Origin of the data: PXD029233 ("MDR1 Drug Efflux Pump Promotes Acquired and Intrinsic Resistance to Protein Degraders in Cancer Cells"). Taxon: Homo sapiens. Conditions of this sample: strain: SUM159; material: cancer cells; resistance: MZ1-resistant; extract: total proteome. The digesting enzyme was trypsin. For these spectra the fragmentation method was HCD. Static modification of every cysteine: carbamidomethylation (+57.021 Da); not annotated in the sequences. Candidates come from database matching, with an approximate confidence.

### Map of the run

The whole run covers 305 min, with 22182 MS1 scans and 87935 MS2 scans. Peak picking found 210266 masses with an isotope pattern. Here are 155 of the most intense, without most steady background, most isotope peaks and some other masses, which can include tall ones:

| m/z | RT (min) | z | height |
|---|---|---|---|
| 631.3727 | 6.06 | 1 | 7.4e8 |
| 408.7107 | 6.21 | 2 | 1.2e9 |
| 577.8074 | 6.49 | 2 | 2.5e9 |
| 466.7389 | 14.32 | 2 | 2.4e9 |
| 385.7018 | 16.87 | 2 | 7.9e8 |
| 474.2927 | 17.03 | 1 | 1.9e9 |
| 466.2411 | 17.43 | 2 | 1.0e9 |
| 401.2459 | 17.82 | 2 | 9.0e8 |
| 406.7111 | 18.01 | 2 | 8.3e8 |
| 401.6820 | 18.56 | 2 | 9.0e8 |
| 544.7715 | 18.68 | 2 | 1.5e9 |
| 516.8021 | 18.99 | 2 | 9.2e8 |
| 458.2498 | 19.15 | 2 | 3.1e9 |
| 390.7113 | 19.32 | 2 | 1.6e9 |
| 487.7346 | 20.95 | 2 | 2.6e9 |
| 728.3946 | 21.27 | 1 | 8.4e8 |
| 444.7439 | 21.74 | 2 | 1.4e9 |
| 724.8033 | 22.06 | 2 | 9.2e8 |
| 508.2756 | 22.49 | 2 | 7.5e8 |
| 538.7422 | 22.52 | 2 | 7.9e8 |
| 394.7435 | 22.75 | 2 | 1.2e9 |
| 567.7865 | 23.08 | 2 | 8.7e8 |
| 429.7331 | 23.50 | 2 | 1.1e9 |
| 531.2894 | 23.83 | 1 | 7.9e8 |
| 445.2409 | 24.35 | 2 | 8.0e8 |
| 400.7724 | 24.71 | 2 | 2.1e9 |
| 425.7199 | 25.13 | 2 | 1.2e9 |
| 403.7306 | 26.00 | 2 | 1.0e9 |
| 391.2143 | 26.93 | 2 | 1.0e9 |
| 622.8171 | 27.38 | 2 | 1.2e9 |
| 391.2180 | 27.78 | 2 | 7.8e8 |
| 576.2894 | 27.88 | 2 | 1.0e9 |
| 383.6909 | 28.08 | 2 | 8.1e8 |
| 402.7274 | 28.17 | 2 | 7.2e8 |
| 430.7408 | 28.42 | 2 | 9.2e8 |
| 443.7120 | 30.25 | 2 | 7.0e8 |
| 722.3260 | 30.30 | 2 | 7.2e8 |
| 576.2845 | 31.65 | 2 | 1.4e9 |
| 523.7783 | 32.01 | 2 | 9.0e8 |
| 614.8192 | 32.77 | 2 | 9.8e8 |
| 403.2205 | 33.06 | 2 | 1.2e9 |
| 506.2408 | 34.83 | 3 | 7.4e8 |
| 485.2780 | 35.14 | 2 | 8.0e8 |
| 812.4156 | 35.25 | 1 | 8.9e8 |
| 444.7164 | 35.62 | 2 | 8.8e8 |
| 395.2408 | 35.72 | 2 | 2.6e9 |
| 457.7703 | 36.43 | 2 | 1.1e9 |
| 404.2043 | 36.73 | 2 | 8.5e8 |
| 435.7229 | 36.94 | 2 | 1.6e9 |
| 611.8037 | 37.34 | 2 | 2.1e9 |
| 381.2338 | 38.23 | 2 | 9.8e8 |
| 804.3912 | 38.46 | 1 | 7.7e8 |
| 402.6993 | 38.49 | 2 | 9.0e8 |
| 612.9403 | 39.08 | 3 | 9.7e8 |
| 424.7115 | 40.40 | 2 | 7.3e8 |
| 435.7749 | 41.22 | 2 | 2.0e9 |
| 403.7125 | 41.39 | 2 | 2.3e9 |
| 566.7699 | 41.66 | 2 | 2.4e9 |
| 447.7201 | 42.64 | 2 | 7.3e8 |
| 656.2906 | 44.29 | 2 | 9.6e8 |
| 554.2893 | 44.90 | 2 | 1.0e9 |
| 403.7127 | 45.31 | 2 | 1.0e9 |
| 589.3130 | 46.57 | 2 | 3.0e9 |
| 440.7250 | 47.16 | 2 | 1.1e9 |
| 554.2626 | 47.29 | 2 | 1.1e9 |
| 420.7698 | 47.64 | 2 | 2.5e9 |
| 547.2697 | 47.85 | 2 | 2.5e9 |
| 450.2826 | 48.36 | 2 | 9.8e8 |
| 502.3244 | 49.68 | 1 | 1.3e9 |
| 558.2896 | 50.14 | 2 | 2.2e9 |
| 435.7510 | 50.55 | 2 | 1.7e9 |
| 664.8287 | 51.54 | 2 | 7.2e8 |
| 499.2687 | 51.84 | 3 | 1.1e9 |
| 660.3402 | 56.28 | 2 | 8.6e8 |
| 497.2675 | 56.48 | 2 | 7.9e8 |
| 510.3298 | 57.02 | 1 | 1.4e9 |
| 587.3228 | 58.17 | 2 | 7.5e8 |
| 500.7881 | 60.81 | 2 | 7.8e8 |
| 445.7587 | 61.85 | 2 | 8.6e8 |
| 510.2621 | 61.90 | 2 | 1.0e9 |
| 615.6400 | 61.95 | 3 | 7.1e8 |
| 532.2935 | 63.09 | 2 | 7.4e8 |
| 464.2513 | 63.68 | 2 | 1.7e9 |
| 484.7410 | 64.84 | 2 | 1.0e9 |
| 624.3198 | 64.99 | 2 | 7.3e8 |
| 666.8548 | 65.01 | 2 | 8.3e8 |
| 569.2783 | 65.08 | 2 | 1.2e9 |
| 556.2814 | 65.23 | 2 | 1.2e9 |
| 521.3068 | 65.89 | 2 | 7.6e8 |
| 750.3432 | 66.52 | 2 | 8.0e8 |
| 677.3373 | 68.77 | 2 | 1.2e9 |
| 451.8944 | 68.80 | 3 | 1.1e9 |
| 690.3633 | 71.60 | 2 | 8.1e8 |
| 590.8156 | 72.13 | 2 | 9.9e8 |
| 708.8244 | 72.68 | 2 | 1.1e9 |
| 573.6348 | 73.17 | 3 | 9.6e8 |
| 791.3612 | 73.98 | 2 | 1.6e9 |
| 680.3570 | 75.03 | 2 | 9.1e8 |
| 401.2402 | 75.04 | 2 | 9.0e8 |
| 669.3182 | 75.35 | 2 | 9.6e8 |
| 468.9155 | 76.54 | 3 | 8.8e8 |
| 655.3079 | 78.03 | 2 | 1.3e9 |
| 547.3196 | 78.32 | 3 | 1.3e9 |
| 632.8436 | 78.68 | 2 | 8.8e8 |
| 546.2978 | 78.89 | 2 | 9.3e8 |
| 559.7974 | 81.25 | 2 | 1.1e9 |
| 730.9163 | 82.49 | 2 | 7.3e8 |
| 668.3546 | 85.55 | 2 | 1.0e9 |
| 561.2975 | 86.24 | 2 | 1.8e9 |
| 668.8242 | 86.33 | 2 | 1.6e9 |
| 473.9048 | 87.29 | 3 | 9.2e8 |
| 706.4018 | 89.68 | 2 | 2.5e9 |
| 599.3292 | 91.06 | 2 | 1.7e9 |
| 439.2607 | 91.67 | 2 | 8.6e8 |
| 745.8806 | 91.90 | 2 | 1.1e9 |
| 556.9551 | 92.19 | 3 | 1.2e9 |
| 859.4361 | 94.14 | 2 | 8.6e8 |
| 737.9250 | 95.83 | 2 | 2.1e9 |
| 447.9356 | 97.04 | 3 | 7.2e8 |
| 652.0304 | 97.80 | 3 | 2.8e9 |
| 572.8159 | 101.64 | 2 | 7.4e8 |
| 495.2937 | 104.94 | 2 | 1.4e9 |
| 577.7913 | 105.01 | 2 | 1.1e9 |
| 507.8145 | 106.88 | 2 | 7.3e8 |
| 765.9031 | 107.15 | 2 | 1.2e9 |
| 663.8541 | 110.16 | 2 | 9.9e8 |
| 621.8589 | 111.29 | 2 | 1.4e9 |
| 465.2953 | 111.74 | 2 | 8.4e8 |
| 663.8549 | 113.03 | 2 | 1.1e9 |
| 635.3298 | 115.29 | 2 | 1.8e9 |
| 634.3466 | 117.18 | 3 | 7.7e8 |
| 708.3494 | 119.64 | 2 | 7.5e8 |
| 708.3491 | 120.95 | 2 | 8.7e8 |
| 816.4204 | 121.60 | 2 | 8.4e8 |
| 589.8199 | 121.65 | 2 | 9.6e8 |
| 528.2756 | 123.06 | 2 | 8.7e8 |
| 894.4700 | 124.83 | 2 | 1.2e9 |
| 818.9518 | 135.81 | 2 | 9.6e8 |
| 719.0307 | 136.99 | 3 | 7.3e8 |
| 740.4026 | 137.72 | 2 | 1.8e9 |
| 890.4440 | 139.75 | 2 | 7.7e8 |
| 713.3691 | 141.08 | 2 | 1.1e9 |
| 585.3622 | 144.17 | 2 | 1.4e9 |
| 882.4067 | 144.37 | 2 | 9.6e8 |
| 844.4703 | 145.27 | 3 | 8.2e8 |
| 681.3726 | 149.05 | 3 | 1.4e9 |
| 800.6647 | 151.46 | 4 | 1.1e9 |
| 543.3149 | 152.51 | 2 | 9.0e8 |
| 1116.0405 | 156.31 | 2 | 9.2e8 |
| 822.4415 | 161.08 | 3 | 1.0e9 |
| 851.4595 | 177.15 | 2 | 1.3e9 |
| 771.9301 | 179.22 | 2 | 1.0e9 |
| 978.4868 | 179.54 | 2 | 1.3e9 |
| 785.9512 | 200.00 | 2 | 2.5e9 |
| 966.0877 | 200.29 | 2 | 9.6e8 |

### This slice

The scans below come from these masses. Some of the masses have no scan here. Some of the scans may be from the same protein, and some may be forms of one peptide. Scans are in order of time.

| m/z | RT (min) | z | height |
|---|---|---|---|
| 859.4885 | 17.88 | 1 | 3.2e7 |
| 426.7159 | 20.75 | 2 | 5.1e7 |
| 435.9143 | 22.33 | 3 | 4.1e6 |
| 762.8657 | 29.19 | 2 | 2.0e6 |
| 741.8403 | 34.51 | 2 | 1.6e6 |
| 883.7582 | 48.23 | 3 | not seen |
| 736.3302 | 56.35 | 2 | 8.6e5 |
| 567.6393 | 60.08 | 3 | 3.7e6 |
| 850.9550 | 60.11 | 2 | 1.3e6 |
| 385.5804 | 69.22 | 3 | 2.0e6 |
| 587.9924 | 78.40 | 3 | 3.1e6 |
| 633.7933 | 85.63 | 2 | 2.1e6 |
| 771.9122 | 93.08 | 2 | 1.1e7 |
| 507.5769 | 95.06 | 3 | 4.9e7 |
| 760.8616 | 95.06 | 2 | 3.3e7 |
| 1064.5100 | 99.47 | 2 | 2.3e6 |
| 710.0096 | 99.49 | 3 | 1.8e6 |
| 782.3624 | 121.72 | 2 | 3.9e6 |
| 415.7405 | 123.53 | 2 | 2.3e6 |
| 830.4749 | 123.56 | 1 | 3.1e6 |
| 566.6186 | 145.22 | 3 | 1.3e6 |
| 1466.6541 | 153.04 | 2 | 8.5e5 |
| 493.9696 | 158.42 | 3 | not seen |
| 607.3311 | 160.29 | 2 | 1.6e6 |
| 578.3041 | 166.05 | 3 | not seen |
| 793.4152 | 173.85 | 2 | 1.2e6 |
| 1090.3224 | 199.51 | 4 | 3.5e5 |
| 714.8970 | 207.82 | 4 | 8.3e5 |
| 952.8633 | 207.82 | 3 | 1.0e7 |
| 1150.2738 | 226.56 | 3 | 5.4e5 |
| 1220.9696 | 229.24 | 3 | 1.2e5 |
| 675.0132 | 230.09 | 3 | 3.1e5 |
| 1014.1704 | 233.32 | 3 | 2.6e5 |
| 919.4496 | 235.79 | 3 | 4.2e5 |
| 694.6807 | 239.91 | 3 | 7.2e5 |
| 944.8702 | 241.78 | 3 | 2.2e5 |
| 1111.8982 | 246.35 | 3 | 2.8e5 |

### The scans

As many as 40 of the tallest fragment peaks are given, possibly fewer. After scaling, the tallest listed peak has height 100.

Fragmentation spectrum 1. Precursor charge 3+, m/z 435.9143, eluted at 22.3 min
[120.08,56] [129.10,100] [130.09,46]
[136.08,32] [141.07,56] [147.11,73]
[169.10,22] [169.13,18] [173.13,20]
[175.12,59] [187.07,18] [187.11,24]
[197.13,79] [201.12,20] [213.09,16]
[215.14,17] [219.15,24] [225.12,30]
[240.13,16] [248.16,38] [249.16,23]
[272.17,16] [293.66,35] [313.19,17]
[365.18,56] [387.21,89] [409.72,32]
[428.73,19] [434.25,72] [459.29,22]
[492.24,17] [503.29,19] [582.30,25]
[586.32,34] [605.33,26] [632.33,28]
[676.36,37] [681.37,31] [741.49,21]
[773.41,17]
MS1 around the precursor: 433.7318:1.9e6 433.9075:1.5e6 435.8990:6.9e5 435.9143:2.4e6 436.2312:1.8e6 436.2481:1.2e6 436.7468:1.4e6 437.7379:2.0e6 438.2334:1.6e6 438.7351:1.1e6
Candidate peptides:
* RQPEAVHLLDK - 90%
Protein: Nuclear pore complex protein Nup205 (NUP205, Q92621)
Annotated peaks: 129.10: y1-H2O; 130.09: y1-NH3; 147.11: y1; 313.19: y5^2; 409.72: b7^2; 582.30: b5; 681.37: b6

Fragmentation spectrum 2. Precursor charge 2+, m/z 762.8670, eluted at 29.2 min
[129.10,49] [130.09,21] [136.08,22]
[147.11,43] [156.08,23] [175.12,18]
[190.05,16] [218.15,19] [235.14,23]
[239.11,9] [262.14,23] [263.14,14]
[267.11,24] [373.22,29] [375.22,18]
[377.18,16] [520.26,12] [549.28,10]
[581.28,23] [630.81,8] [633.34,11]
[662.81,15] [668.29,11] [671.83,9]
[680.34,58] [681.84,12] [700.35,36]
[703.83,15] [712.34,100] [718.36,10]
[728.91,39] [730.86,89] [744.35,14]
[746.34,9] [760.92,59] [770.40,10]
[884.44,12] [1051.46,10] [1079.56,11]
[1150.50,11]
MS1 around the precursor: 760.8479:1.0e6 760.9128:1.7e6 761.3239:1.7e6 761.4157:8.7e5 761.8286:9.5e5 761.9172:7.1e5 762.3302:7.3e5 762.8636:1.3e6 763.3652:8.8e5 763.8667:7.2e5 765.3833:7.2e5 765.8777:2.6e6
Candidate peptides:
* SLSREDM(ox)ESVLDK - 90%
Protein: Signal recognition particle receptor subunit alpha (SRPRA, P08240)
Annotated peaks: 129.10: y1-H2O; 130.09: y1-NH3; 147.11: y1; 262.14: y2; 375.22: y3; 630.81: y11-CH4SO^2; 662.81: y11^2; 730.86: precursor-CH4SO^2; 1150.50: b10

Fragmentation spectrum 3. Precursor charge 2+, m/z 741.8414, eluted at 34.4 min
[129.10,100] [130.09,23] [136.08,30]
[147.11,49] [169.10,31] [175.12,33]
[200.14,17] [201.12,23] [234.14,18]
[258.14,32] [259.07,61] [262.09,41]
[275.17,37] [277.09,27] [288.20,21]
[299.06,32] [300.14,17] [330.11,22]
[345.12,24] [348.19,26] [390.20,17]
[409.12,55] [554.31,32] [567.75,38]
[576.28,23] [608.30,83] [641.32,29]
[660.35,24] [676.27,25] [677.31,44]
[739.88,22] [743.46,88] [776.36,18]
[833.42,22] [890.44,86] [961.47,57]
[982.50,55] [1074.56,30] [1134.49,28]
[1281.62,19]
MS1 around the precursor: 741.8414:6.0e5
Candidate peptides:
* M(ox)NM(ox)LAGPQPYGGSK - 99%
Protein: 182 kDa tankyrase-1-binding protein (TNKS1BP1, Q9C0C2)
Annotated peaks: 129.10: y1-H2O; 130.09: y1-NH3; 136.08: imm Y; 147.11: y1; 234.14: y2; 262.09: b2; 345.12: b3-CH4SO; 348.19: y4; 409.12: b3; 608.30: y6; 833.42: y8; 890.44: y9; 961.47: y10; 1074.56: y11

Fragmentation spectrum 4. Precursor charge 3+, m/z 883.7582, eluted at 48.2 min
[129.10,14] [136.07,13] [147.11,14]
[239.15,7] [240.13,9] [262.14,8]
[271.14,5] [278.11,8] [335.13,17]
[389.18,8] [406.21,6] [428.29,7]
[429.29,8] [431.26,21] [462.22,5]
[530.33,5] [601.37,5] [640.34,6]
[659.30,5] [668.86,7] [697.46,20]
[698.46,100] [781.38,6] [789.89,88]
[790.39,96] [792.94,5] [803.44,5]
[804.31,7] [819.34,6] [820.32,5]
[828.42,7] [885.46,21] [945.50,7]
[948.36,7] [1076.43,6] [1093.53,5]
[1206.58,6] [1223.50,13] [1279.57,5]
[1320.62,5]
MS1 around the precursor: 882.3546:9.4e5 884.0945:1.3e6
Candidate peptides:
* QKPM(ox)NVGLSETQNGGM(ox)SQEAVGNIK - 90%
Protein: ATP-dependent RNA helicase DDX18 (DDX18, Q9NVP1)
Annotated peaks: 129.10: y1-H2O; 147.11: y1; 239.15: b2-H2O; 240.13: b2-NH3; 431.26: y4; 530.33: y5; 601.37: y6; 945.50: y9; 1206.58: y12; 1320.62: y13

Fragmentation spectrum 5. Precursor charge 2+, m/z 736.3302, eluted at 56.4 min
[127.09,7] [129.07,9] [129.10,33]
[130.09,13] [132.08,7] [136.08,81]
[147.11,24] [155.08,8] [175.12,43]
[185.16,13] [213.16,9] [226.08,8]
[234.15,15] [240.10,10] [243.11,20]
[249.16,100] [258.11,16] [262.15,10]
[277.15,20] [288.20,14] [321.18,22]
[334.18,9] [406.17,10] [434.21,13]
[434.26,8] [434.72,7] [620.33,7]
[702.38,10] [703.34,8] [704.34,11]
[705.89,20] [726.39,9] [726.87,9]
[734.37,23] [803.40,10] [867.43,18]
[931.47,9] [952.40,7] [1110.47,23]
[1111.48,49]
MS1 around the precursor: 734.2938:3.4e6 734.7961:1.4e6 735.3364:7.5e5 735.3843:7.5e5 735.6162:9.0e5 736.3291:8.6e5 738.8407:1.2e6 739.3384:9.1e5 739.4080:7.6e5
Candidate peptides:
* NQYIDLM(ox)NQCR as its M+1 isotope - 50%
Protein: Protein FAM91A1 (FAM91A1, Q658Y4), if the peptide is right
Annotated peaks: 136.08: imm Y; 175.12: y1; 226.08: b2-NH3; 243.11: b2; 406.17: b3; 952.40: y7

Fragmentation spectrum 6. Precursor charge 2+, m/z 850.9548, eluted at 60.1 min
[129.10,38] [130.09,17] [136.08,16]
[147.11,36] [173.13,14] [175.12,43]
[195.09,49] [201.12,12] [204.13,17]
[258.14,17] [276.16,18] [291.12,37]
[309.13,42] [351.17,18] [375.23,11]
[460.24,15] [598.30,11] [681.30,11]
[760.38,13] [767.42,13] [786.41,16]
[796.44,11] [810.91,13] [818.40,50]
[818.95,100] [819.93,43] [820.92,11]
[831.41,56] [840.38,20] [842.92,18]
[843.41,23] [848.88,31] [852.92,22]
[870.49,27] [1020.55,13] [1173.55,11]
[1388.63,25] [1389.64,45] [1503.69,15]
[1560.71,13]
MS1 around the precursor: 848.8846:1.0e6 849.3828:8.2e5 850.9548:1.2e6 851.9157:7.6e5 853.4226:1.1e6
Candidate peptides:
* RSM(ox)GGAAIAPPTSLVEK - 90%
Protein: Splicing factor 45 (RBM17, Q96I25)
Annotated peaks: 129.10: y1-H2O; 130.09: y1-NH3; 147.11: y1; 258.14: y2-H2O; 276.16: y2; 598.30: b13-H2O^2; 760.38: b8; 767.42: b9-CH4SO; 818.95: precursor-CH4SO^2; 831.41: b9; 870.49: y8

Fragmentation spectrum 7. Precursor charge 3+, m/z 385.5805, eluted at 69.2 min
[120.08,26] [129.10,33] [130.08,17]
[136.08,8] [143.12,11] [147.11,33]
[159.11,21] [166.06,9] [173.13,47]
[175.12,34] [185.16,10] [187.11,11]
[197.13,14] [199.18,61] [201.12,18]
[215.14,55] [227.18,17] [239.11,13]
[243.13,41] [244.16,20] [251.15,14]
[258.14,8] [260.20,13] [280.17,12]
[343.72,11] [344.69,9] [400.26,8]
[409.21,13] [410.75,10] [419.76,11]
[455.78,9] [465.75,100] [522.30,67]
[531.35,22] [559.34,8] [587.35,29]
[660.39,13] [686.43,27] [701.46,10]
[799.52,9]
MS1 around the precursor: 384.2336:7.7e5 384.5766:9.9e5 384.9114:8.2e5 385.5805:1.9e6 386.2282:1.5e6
Candidate peptides:
* ILEIVGNIRK - 99%
Protein: Coiled-coil domain-containing protein 22 (CCDC22, O60826)
Annotated peaks: 129.10: y1-H2O; 130.08: y1-NH3; 147.11: y1; 199.18: a2; 227.18: b2; 343.72: y6^2; 400.26: y7^2; 455.78: y8-H2O^2; 686.43: y6; 799.52: y7

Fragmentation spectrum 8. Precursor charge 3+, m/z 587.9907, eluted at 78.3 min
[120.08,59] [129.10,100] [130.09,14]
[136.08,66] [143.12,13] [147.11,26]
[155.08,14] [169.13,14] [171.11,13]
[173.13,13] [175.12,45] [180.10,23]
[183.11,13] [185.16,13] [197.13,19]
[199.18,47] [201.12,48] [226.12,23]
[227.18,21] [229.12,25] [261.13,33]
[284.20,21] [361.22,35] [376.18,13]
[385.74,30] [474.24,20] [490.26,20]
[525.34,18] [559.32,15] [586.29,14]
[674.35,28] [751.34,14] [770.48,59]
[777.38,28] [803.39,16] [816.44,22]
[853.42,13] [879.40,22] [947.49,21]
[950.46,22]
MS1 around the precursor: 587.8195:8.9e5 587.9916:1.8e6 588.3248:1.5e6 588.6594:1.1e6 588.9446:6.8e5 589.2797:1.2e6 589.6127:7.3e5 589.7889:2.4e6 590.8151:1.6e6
Candidate peptides:
* KPM(ox)TNYQIPQTALLK - 90%
Protein: Vacuolar protein sorting-associated protein 52 homolog (VPS52, Q8N1B4)
Annotated peaks: 129.10: y1-H2O; 130.09: y1-NH3; 136.08: imm Y; 147.11: y1; 376.18: b6^2; 385.74: y7^2; 474.24: b4; 751.34: b6; 770.48: y7; 879.40: b7

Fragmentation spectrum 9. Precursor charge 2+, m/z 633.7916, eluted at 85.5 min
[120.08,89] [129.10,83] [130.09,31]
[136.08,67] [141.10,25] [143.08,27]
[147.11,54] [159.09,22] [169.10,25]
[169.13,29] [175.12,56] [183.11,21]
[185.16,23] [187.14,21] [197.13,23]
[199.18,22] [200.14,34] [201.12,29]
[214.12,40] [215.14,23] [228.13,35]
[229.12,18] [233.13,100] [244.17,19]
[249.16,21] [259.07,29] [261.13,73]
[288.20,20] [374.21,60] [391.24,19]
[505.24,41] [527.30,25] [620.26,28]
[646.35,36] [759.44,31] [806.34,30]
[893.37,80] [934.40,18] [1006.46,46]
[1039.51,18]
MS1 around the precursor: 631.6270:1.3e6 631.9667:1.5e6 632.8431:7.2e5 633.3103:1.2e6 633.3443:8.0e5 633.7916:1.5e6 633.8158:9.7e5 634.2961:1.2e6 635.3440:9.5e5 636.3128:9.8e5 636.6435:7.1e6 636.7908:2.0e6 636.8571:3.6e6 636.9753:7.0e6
Candidate peptides:
* M(ox)LLSWDGGESR - 99%
Protein: Protein FAM91A1 (FAM91A1, Q658Y4)
Annotated peaks: 159.09: imm W; 175.12: y1; 197.13: b2-CH4SO; 233.13: a2; 261.13: b2; 374.21: b3; 505.24: y5; 620.26: y6; 806.34: y7; 893.37: y8; 1006.46: y9

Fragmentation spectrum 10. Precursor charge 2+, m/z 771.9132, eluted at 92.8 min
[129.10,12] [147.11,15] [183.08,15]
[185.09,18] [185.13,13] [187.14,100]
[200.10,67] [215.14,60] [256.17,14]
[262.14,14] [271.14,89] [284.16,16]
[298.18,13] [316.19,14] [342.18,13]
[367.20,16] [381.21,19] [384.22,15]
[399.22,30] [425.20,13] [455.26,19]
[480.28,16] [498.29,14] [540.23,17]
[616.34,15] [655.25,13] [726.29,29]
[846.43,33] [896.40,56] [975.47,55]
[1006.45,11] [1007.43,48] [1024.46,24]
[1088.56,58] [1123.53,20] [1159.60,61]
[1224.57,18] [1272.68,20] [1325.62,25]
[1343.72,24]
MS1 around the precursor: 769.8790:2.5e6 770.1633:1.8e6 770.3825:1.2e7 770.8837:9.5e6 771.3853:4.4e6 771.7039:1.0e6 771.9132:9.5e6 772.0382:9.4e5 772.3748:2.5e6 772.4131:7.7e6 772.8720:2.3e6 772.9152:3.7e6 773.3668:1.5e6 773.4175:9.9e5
Candidate peptides:
* AQALAIETEAELQR - 99%
Protein: Major vault protein (MVP, Q14764)
Annotated peaks: 183.08: b2-NH3; 185.13: int. AL; 200.10: b2; 256.17: int. ALA; 271.14: b3; 367.20: b4-NH3; 384.22: b4; 455.26: b5; 616.34: y5; 846.43: y7; 975.47: y8; 1088.56: y9; 1159.60: y10; 1272.68: y11; 1343.72: y12

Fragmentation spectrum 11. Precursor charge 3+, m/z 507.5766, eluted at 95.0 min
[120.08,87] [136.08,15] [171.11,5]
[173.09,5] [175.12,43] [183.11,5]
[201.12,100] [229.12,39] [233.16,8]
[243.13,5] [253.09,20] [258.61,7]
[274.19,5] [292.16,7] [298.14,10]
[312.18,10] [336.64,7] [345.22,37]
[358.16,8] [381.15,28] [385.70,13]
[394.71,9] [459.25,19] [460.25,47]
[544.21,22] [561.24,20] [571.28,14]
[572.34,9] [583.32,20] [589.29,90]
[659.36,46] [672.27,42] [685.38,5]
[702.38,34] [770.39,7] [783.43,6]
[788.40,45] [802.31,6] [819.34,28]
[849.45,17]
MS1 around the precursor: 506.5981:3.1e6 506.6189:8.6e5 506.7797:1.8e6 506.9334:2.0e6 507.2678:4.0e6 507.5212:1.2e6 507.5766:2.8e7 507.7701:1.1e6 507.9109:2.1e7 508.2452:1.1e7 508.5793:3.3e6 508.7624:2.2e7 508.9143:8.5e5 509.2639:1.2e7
Candidate peptides:
* DHQYQFLEDAVR - 99%
Protein: Transcription intermediary factor 1-beta (TRIM28, Q13263)
Annotated peaks: 120.08: imm F; 136.08: imm Y; 171.11: int. AV; 175.12: y1; 243.13: int. LE; 253.09: b2; 274.19: y2; 336.64: b5^2; 345.22: y3; 358.16: int. LED; 381.15: b3; 460.25: y4; 544.21: b4; 571.28: y5-H2O; 589.29: y5; 672.27: b5; 702.38: y6; 802.31: b6-NH3; 819.34: b6; 849.45: y7

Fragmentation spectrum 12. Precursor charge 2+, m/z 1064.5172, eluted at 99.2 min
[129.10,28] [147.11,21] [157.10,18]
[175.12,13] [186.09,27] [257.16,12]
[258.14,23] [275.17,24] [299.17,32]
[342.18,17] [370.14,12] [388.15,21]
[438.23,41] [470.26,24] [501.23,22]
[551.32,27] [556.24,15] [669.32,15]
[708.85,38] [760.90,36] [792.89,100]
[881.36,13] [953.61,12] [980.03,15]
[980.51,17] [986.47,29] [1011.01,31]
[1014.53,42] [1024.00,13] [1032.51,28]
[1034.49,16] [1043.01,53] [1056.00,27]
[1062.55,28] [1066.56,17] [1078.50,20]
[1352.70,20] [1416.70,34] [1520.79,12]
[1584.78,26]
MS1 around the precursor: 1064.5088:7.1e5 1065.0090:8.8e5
Candidate peptides:
* (carb)-LGQSDPAPLQHQM(ox)DIYQK - 85%
Protein: Transketolase (TKT, P29401)
Annotated peaks: 129.10: a1; 147.11: y1; 157.10: b1; 186.09: int. GQ; 257.16: y2-H2O; 258.14: y2-NH3; 275.17: y2; 342.18: b3; 388.15: int. GQSD; 438.23: y3; 551.32: y4; 708.85: y11^2; 760.90: y13-CH4SO^2; 792.89: y13^2; 986.47: y17^2; 1032.51: b10-H2O; 1056.00: precursor-NH3^2; 1078.50: y8; 1352.70: y11-CH4SO; 1416.70: y11; 1520.79: y13-CH4SO; 1584.78: y13

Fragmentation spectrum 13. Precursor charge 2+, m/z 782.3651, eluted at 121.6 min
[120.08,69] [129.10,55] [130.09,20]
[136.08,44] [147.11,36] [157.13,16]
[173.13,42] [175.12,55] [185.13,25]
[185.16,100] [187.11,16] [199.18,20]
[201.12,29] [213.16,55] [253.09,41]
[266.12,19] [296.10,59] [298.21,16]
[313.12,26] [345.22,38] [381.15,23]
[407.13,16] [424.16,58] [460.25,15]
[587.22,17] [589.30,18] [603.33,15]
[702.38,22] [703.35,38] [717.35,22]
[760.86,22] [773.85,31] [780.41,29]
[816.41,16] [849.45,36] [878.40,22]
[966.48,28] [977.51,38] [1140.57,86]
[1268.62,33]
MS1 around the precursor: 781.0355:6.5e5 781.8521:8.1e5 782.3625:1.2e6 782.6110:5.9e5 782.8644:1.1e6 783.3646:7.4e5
Relative to scan 11, this peptide measures about 43.01 Da heavier. The peaks in common include that scan's y1, y3, y4, y5, y6 and y7. Shifted by that mass: scan 11's b2 to 296.10, b3 to 424.16, b4 to 587.22.
Candidate peptides:
* (carb)-DHQYQFLEDAVR - 90%
Protein: Transcription intermediary factor 1-beta (TRIM28, Q13263)
Annotated peaks: 120.08: imm F; 136.08: imm Y; 175.12: y1; 266.12: int. HQ; 296.10: b2; 345.22: y3; 407.13: b3-NH3; 424.16: b3; 460.25: y4; 587.22: b4; 589.30: y5; 702.38: y6; 703.35: y11^2; 773.85: precursor-NH3^2; 849.45: y7; 977.51: y8; 1140.57: y9; 1268.62: y10

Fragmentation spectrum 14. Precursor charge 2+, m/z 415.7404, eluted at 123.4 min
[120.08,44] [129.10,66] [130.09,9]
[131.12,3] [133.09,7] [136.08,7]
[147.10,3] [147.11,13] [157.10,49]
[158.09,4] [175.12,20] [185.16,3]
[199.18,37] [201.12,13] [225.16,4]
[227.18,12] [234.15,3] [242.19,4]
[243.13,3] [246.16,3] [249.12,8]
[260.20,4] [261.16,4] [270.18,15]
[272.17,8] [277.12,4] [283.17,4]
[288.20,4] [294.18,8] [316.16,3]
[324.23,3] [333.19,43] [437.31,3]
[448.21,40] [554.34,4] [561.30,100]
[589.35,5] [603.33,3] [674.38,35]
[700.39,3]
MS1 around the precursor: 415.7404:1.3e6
Candidate peptides:
* GVLLWDK - 85%
Protein: 5'-nucleotidase domain-containing protein 3 (NT5DC3, Q86UY8)
Annotated peaks: 129.10: a2; 130.09: y1-NH3; 147.11: y1; 157.10: b2; 199.18: int. LL-CO; 227.18: int. LL; 242.19: a3; 270.18: b3; 448.21: y3; 561.30: y4; 674.38: y5

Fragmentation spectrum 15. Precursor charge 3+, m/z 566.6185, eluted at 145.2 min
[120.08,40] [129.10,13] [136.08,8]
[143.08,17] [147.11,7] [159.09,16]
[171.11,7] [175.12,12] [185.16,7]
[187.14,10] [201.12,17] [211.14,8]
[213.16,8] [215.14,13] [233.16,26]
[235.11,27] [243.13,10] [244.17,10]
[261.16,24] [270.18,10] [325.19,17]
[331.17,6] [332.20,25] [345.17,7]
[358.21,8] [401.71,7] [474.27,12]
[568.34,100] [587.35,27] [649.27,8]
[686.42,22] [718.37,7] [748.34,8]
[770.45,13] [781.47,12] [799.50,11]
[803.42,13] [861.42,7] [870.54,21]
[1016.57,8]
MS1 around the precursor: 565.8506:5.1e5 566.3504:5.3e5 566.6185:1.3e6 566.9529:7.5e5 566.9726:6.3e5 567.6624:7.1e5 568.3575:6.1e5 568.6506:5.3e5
Candidate peptides:
* DFWNLHDPTALNVR - 60%
Protein: Caskin-2 (CASKIN2, Q8WXE0), if the peptide is right
Annotated peaks: 120.08: imm F; 159.09: imm W; 175.12: y1; 235.11: a2; 718.37: y12^2; 770.45: y7
Probable co-eluting peptide: LFALVLTPTR (2+), giving 261.16: b2; 332.20: b3; 474.27: y4; 587.35: y5; 686.42: y6; 799.50: y7; 870.54: y8

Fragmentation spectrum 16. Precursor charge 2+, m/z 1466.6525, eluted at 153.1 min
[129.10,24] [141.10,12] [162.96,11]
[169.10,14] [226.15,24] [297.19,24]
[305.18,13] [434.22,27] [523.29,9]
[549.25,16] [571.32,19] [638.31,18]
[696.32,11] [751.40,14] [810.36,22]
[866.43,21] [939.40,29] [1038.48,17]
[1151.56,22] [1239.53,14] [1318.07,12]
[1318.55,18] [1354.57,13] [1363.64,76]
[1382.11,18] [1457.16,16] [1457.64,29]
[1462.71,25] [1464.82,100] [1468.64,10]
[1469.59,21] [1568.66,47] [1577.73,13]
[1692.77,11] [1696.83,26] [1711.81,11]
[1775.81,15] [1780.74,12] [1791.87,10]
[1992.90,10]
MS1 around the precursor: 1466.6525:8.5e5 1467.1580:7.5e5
Candidate peptides:
* APKPEDIDEEDDDVPDLVENFDEASK as its M+1 isotope - 99%
Protein: Transcription factor BTF3 homolog 4 (BTF3L4, Q96K17)
Annotated peaks: 129.10: y1-H2O; 141.10: a2; 169.10: b2; 226.15: int. PK; 297.19: b3; 305.18: y3; 434.22: y4; 523.29: b5; 549.25: y5; 638.31: b6; 696.32: y6; 751.40: b7; 810.36: y7; 866.43: b8; 939.40: y8; 1038.48: y9; 1151.56: y10; 1239.53: b11; 1318.07: y23^2; 1354.57: b12; 1363.64: y12; 1382.11: y24^2; 1457.64: precursor-NH3^2; 1462.71: y13; 1469.59: b13; 1568.66: b14; 1577.73: y14; 1692.77: y15; 1780.74: b16; 1992.90: b18

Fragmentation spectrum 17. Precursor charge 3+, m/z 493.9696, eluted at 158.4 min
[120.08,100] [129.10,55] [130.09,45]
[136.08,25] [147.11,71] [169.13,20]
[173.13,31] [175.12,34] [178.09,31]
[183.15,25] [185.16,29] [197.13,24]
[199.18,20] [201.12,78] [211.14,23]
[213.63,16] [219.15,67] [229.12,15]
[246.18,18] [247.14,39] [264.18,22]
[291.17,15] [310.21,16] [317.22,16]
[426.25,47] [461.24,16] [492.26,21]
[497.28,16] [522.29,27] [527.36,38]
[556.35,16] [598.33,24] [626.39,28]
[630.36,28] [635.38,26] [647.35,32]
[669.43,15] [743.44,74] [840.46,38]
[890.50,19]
Candidate peptides:
* DIIRDLGGLPIVAK - 90%
Protein: Armadillo repeat-containing X-linked protein 3 (ARMCX3, Q9UH62)
Annotated peaks: 129.10: y1-H2O; 130.09: y1-NH3; 147.11: y1; 201.12: a2; 229.12: b2; 264.18: y5^2; 310.21: int. PIV; 317.22: y3; 527.36: y5; 626.39: y12^2; 840.46: b8

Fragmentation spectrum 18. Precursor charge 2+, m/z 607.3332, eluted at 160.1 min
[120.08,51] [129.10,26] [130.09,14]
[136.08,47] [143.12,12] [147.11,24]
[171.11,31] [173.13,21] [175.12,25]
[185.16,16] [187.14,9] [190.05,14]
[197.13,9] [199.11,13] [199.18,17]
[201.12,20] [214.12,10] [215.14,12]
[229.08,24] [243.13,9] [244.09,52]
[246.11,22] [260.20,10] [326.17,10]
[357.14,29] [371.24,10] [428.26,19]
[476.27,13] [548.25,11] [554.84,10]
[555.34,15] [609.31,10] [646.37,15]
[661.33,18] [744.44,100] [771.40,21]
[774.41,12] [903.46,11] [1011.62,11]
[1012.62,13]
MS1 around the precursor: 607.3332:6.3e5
Candidate peptides:
* (ac)-ADQIPLYPVR - 99%
Protein: Probable phospholipid-transporting ATPase IIB (ATP9B, O43861)
Annotated peaks: 136.08: imm Y; 175.12: y1; 229.08: b2; 357.14: b3; 371.24: y3; 744.44: y6

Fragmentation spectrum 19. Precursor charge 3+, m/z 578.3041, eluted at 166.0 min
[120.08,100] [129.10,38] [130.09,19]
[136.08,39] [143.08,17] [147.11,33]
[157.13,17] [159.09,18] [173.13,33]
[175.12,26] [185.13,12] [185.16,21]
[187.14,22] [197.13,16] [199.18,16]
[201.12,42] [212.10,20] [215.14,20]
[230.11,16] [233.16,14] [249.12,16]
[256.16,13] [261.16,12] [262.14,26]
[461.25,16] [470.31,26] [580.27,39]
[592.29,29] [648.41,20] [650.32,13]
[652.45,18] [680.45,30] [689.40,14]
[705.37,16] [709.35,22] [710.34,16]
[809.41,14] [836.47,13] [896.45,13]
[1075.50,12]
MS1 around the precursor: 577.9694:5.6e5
Candidate peptides: unassigned

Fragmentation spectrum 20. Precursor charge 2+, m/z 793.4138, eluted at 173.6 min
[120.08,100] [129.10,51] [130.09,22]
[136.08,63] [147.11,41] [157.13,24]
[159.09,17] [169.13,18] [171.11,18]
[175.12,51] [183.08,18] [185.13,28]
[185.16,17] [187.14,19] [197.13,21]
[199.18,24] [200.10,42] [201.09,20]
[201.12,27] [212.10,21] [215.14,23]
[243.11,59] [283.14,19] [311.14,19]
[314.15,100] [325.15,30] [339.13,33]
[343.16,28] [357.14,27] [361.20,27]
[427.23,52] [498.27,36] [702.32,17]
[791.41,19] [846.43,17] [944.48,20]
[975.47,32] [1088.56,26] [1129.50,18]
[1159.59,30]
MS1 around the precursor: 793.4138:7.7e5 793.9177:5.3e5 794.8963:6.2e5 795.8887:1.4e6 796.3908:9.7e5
Against scan 10, this peptide measures about 43.00 Da heavier. Recurring here: that scan's y7, y8, y9 and y10. Moved by the same mass: that scan's b2 to 243.11, b3 to 314.15, b4 to 427.23, b5 to 498.27.
Candidate peptides:
* (carb)-AQALAIETEAELQR - 85%
Protein: Major vault protein (MVP, Q14764)
Annotated peaks: 175.12: y1; 243.11: b2; 314.15: b3; 427.23: b4; 498.27: b5; 846.43: y7; 975.47: y8; 1088.56: y9; 1159.59: y10

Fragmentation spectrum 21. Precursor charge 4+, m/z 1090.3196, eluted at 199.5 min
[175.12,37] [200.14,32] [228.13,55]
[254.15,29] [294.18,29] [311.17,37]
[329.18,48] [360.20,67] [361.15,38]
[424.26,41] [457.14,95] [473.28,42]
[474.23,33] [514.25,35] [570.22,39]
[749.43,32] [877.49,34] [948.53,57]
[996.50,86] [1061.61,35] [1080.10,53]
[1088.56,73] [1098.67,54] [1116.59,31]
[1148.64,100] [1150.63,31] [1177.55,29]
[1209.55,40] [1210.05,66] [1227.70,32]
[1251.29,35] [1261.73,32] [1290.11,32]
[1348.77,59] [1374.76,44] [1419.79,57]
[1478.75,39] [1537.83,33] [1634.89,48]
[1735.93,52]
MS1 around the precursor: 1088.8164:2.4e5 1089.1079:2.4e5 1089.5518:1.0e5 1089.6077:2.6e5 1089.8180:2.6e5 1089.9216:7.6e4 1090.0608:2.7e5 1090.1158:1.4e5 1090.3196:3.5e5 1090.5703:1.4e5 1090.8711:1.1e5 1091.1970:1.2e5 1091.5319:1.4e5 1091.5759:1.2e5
Candidate peptides:
* NYTLLVSM(ox)APLTNEIRPVSSCTPQHIGPAIPEVSSVWFK as its M+3 isotope - 50%
* TLNFNCVDYMGQNALQLAVGNEHLEVTELLLKKENLAR - 15%
Protein: Protein FAM91A1 (FAM91A1, Q658Y4) (or a close relative), if the peptide is right
Annotated peaks under the best match: 294.18: y2; 361.15: b3-H2O; 474.23: b4-H2O; 1088.56: b10-H2O

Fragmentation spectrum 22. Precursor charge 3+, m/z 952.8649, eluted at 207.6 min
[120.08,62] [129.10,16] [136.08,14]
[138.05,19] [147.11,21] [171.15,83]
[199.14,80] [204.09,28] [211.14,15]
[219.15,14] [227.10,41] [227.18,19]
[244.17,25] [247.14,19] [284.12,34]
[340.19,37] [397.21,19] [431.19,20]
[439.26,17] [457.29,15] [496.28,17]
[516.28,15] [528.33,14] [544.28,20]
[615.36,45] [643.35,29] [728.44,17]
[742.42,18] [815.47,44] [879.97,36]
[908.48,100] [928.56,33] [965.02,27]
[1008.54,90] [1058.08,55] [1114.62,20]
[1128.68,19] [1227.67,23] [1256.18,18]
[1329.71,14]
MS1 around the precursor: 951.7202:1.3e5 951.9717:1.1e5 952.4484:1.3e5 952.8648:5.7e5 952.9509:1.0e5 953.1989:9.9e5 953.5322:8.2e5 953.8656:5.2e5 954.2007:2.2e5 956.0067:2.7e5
Candidate peptides:
* VVFGPELVSLGPEEQFTVLSLSAGRPK - 90%
Protein: Major vault protein (MVP, Q14764)
Annotated peaks: 120.08: imm F; 129.10: y1-H2O; 147.11: y1; 171.15: a2; 199.14: b2; 219.15: int. VF-CO; 227.10: int. PE; 244.17: y2; 247.14: int. VF; 284.12: int. GPE; 340.19: int. PEL; 397.21: int. GPEL; 431.19: int. FGPE; 439.26: int. PELV; 457.29: y4; 528.33: y5; 615.36: y6; 728.44: y7; 742.42: b7; 815.47: y8; 879.97: y16^2; 908.48: y17^2; 928.56: y9; 965.02: y18^2; 1008.54: y19^2; 1058.08: y20^2; 1114.62: y21^2; 1128.68: y11; 1227.67: y23^2; 1256.18: y24^2; 1329.71: y25^2

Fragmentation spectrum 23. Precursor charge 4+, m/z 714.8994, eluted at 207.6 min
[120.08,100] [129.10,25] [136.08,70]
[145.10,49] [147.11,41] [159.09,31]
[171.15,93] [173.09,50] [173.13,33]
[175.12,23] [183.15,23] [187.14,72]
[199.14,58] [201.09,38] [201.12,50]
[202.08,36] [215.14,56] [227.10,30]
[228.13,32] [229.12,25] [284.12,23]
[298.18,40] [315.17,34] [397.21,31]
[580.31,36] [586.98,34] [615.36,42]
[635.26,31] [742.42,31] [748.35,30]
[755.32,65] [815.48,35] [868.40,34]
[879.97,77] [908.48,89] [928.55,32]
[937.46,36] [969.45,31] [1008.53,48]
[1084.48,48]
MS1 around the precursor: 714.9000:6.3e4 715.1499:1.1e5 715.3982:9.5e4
The same neutral mass as scan 22, in a different charge state and at about the same time. Shared peaks include scan 22's b2, b7, y1, y6, y8, y9, y16^2 and y17^2.
Candidate peptides:
* VVFGPELVSLGPEEQFTVLSLSAGRPK - 90%
Protein: Major vault protein (MVP, Q14764)
Annotated peaks: 120.08: imm F; 129.10: y1-H2O; 147.11: y1; 171.15: a2; 199.14: b2; 284.12: int. GPE; 397.21: int. GPEL; 586.98: y16^3; 615.36: y6; 742.42: b7; 815.48: y8; 879.97: y16^2; 908.48: y17^2; 928.55: y9

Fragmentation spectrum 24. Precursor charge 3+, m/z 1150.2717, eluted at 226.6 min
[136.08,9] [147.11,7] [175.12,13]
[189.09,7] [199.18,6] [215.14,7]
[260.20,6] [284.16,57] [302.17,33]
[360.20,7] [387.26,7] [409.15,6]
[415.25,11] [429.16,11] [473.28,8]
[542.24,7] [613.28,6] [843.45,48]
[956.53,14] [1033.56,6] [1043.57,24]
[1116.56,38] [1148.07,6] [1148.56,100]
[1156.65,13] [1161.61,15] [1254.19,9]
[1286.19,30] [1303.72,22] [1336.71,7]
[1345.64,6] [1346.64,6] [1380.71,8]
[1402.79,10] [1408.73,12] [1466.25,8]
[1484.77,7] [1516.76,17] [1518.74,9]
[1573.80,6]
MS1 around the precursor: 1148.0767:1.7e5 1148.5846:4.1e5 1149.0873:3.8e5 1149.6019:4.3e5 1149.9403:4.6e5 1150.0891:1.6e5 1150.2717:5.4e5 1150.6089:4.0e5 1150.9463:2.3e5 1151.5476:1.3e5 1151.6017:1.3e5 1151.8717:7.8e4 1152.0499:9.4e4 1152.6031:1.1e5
Candidate peptides:
* STLITDGSTPINLFNTAFGLLGM(ox)GPEGQPLGRR as its M+2 isotope - 85%
Protein: Major vault protein (MVP, Q14764)
Annotated peaks: 175.12: y1; 189.09: b2; 284.16: b3-H2O; 302.17: b3; 387.26: a4; 415.25: b4; 1254.19: y24-CH4SO^2; 1286.19: y24^2; 1336.71: y25^2; 1408.73: y27^2; 1466.25: y28^2; 1484.77: y29-CH4SO^2; 1516.76: y29^2

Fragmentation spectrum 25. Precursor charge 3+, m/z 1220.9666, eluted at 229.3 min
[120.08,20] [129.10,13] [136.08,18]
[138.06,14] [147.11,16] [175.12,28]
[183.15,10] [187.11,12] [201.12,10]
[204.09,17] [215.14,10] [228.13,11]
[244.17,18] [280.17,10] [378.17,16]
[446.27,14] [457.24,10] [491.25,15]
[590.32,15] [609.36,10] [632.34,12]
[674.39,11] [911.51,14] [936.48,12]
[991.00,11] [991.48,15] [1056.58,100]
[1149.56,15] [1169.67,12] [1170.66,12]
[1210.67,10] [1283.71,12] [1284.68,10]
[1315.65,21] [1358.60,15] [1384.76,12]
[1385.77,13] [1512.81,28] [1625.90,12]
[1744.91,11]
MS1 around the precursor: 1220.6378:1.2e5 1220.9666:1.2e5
Candidate peptides:
* TEFLVQM(ox)QGVGNNNDGTLVLGATNIPWVLDSAIR as its M+2 isotope - 75%
* TEFLVQM(ox)QGVGNNN(deam)DGTLVLGATNIPWVLDSAIR as its M+1 isotope - 5%
* TEFLVQM(ox)QGVGNN(deam)NDGTLVLGATNIPWVLDSAIR as its M+1 isotope - 5%
* TEFLVQM(ox)QGVGN(deam)NNDGTLVLGATNIPWVLDSAIR as its M+1 isotope - 5%
Protein: Vacuolar protein sorting-associated protein 4A (VPS4A, Q9UN37)
Annotated peaks under the best match: 120.08: imm F; 175.12: y1; 215.14: int. TL; 228.13: int. VQ; 378.17: b3; 446.27: y4; 491.25: b4; 590.32: b5; 674.39: y6; 1056.58: y9; 1149.56: b10; 1169.67: y10; 1283.71: y11; 1384.76: y12; 1385.77: y12 M+1; 1512.81: y14; 1625.90: y15

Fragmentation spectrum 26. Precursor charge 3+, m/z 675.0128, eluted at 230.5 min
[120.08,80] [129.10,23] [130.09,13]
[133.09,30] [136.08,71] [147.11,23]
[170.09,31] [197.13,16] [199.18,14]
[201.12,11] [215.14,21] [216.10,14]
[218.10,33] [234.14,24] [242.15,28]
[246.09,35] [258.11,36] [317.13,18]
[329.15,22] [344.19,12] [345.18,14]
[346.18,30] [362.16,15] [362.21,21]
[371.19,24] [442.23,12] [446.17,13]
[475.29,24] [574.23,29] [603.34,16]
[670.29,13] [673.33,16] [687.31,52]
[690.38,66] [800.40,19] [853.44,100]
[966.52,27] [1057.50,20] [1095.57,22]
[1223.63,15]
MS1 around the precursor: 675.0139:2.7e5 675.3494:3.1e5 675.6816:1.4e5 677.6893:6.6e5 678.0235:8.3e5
Candidate peptides:
* NMAEQIIQEIYSQIQSK - 99%
Protein: Transketolase (TKT, P29401)
Annotated peaks: 129.10: y1-H2O; 130.09: y1-NH3; 136.08: imm Y; 147.11: y1; 216.10: int. SQ; 218.10: a2; 234.14: y2; 242.15: int. QI; 246.09: b2; 258.11: int. EQ; 317.13: b3; 329.15: int. AEQ; 344.19: y3-H2O; 345.18: y3-NH3; 371.19: int. EQI; 442.23: int. AEQI; 446.17: b4; 475.29: y4; 574.23: b5; 603.34: y5; 670.29: b6-NH3; 687.31: b6; 690.38: y6; 800.40: b7; 853.44: y7; 966.52: y8; 1057.50: b9; 1095.57: y9; 1223.63: y10

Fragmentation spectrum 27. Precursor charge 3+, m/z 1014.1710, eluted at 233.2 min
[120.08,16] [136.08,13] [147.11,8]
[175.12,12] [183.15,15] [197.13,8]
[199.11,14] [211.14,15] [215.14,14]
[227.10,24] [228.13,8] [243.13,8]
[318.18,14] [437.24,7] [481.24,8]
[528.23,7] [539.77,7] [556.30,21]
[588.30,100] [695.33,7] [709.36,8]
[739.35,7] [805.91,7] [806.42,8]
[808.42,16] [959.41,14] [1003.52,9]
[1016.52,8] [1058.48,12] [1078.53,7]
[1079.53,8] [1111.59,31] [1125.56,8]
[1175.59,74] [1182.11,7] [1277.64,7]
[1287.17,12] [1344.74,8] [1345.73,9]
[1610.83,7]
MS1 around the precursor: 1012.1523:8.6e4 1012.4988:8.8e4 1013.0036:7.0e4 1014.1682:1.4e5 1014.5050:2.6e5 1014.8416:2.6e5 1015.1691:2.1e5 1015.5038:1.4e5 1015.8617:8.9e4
Candidate peptides:
* GFIYLDVPISDDSCIAVPPLEGFVM(ox)NR - 90%
Protein: Protein FAM91A1 (FAM91A1, Q658Y4)
Annotated peaks: 120.08: imm F; 136.08: imm Y; 175.12: y1; 183.15: int. PI-CO; 197.13: int. VP; 211.14: int. PI; 215.14: int. LE-CO; 243.13: int. LE; 318.18: b3; 437.24: int. PPLE; 481.24: b4; 528.23: int. PISDD; 539.77: y9^2; 556.30: y10-CH4SO^2; 588.30: y10^2; 709.36: b6; 739.35: y6; 808.42: b7; 1078.53: y9; 1079.53: y9 M+1; 1111.59: y10-CH4SO; 1175.59: y10

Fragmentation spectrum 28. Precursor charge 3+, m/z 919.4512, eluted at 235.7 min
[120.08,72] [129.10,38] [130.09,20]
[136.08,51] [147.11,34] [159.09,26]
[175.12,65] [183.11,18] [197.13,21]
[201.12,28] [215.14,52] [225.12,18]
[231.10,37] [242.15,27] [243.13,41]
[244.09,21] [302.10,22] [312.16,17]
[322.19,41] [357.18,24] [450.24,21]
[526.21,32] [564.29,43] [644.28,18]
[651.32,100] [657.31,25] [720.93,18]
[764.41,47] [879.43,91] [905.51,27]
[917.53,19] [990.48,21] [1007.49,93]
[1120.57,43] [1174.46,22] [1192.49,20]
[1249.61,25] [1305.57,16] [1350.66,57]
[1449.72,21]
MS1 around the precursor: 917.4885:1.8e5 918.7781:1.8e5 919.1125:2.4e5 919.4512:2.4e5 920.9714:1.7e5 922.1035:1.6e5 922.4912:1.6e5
Candidate peptides:
* ELADDITAM(ox)DTLVTELQDLSNQFR as its M+2 isotope - 99%
Protein: Tetratricopeptide repeat protein 27 (TTC27, Q6P3X3)
Annotated peaks: 120.08: imm F; 175.12: y1; 183.11: int. VT-H2O; 201.12: int. VT; 215.14: a2; 225.12: b2-H2O; 231.10: int. TE; 242.15: int. LQ; 243.13: b2; 244.09: int. QD; 302.10: int. ADD; 322.19: y2; 357.18: int. LQD; 450.24: y3; 526.21: b5-H2O; 564.29: y4; 651.32: y5; 657.31: b6; 764.41: y6; 879.43: y7; 990.48: y8-NH3; 1007.49: y8; 1120.57: y9; 1192.49: b11; 1249.61: y10; 1305.57: b12; 1350.66: y11; 1449.72: y12

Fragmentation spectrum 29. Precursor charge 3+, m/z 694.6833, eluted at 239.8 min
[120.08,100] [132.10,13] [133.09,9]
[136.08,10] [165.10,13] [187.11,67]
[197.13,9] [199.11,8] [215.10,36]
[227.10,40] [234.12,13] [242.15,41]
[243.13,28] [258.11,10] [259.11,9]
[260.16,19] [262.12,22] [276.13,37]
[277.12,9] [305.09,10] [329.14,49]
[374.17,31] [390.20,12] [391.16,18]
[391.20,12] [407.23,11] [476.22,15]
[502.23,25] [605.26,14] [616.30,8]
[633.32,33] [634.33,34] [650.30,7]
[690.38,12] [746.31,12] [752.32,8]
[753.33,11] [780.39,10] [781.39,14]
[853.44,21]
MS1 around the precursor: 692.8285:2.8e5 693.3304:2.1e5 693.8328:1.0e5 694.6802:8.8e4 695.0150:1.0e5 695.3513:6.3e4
Candidate peptides:
* (carb)-NM(ox)AEQIIQEIYSQIQSK - 35%
Protein: Transketolase (TKT, P29401), if the peptide is right
Annotated peaks: 136.08: imm Y; 305.09: b2; 690.38: y6; 746.31: b6; 853.44: y7

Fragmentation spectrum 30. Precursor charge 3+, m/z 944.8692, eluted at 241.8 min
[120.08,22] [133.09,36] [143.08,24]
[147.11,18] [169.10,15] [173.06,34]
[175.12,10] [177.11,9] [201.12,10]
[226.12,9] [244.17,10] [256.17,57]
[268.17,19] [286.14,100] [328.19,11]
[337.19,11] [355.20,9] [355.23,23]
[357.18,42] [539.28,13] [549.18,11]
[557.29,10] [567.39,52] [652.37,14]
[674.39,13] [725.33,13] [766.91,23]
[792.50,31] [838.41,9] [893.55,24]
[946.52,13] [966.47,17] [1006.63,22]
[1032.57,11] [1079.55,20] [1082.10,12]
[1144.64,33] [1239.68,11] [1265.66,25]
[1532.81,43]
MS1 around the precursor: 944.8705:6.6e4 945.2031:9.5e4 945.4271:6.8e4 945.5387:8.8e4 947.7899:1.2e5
Candidate peptides:
* (carb)-VLVDSLVEDDRTLQSLLTPQPPLLK - 40%
Protein: Nuclear pore complex protein Nup205 (NUP205, Q92621), if the peptide is right
Annotated peaks: 143.08: b1; 147.11: y1; 256.17: b2; 328.19: int. LVD; 355.23: b3; 539.28: b5-H2O; 557.29: b5; 567.39: y5; 652.37: b6-H2O; 792.50: y7; 893.55: y8; 1006.63: y9; 1032.57: y18^2; 1082.10: y19^2; 1239.68: y22^2

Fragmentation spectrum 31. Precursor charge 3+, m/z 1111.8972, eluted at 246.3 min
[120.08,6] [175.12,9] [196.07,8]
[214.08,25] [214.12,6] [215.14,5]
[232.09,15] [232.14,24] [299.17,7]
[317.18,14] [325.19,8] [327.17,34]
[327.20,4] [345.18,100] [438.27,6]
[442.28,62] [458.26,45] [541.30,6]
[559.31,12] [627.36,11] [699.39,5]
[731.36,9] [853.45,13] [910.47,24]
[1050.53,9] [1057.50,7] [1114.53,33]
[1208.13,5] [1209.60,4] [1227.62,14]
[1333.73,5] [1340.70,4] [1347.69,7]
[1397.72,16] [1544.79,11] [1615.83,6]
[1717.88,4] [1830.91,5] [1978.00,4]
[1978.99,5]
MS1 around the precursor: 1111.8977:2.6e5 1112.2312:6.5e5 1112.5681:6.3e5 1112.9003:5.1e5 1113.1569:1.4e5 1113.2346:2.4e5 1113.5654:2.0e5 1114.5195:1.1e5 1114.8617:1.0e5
Candidate peptides:
* (carb)-STLITDGSTPINLFNTAFGLLGM(ox)GPEGQPLGR - 90%
Protein: Major vault protein (MVP, Q14764)
Annotated peaks: 120.08: imm F; 175.12: y1; 214.08: b2-H2O; 215.14: int. TL; 232.09: b2; 232.14: y2; 317.18: a3; 325.19: int. PIN; 327.17: b3-H2O; 345.18: b3; 438.27: int. PINL; 442.28: y4; 458.26: b4; 541.30: b5-H2O; 559.31: b5; 627.36: y6; 699.39: int. PINLFN; 731.36: b7; 853.45: y8; 910.47: y9; 1050.53: y11-CH4SO; 1057.50: y10; 1114.53: y11; 1208.13: y23^2; 1209.60: y12-H2O; 1227.62: y12; 1333.73: y14-CH4SO; 1340.70: y13; 1397.72: y14; 1544.79: y15; 1615.83: y16; 1830.91: y18

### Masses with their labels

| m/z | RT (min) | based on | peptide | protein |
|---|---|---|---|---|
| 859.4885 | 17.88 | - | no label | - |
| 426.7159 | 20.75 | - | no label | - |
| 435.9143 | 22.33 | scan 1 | RQPEAVHLLDK | NUP205 |
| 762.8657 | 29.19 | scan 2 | SLSREDM(ox)ESVLDK | SRPRA |
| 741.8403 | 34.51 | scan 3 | M(ox)NM(ox)LAGPQPYGGSK | TNKS1BP1 |
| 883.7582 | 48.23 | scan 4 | QKPM(ox)NVGLSETQNGGM(ox)SQEAVGNIK | DDX18 |
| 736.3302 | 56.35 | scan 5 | NQYIDLM(ox)NQCR as its M+1 isotope (only a guess) | FAM91A1, if the peptide is right |
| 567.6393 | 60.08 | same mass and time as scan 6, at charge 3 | RSM(ox)GGAAIAPPTSLVEK | RBM17 |
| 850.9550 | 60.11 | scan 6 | RSM(ox)GGAAIAPPTSLVEK | RBM17 |
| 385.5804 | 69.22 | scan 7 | ILEIVGNIRK | CCDC22 |
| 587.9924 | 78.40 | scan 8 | KPM(ox)TNYQIPQTALLK | VPS52 |
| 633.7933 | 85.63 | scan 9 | M(ox)LLSWDGGESR | FAM91A1 |
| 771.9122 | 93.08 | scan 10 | AQALAIETEAELQR | MVP |
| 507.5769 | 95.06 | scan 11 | DHQYQFLEDAVR | TRIM28 |
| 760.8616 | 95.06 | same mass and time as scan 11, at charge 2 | DHQYQFLEDAVR | TRIM28 |
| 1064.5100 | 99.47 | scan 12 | (carb)-LGQSDPAPLQHQM(ox)DIYQK | TKT |
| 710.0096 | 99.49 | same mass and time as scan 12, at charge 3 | (carb)-LGQSDPAPLQHQM(ox)DIYQK | TKT |
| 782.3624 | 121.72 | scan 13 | (carb)-DHQYQFLEDAVR | TRIM28 |
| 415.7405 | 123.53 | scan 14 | GVLLWDK | NT5DC3 |
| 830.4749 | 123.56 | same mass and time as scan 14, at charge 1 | GVLLWDK | NT5DC3 |
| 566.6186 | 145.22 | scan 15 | DFWNLHDPTALNVR (uncertain) | CASKIN2, if the peptide is right |
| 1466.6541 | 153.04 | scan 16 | APKPEDIDEEDDDVPDLVENFDEASK as its M+1 isotope | BTF3L4 |
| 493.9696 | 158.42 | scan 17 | DIIRDLGGLPIVAK | ARMCX3 |
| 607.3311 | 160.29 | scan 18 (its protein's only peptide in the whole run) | (ac)-ADQIPLYPVR | ATP9B (rests on one peptide) |
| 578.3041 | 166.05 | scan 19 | no label | - |
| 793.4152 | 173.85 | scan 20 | (carb)-AQALAIETEAELQR | MVP |
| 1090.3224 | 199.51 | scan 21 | NYTLLVSM(ox)APLTNEIRPVSSCTPQHIGPAIPEVSSVWFK as its M+3 isotope (only a guess) | FAM91A1 (or a close relative), if the peptide is right |
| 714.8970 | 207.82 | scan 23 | VVFGPELVSLGPEEQFTVLSLSAGRPK | MVP |
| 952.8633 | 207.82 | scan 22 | VVFGPELVSLGPEEQFTVLSLSAGRPK | MVP |
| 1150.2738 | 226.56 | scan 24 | STLITDGSTPINLFNTAFGLLGM(ox)GPEGQPLGRR as its M+2 isotope | MVP |
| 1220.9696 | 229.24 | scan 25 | TEFLVQM(ox)QGVGNNNDGTLVLGATNIPWVLDSAIR as its M+2 isotope (uncertain) | VPS4A |
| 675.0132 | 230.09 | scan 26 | NMAEQIIQEIYSQIQSK | TKT |
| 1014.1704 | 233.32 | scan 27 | GFIYLDVPISDDSCIAVPPLEGFVM(ox)NR | FAM91A1 |
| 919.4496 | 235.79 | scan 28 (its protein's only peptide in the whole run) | ELADDITAM(ox)DTLVTELQDLSNQFR as its M+2 isotope | TTC27 (rests on one peptide) |
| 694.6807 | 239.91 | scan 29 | (carb)-NM(ox)AEQIIQEIYSQIQSK (only a guess) | TKT, if the peptide is right |
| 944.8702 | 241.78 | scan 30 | (carb)-VLVDSLVEDDRTLQSLLTPQPPLLK (only a guess) | NUP205, if the peptide is right |
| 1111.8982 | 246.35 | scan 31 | (carb)-STLITDGSTPINLFNTAFGLLGM(ox)GPEGQPLGR | MVP |

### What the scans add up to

- Scans 9 and 27: 2 peptides of Protein FAM91A1 (FAM91A1, Q658Y4). These scans cover residues 219-245 and 329-339 of its 838 residues. Scans 5 and 21 may belong here too.
- Scans 10, 20, 22, 23, 24 and 31: 4 peptides of Major vault protein (MVP, Q14764). These scans cover residues 480-506, 748-761 and 829-861 of its 893 residues.
- Scans 12 and 26: 2 peptides of Transketolase (TKT, P29401). These scans cover residues 187-204 and 265-281 of its 623 residues. Scan 29 may belong here too.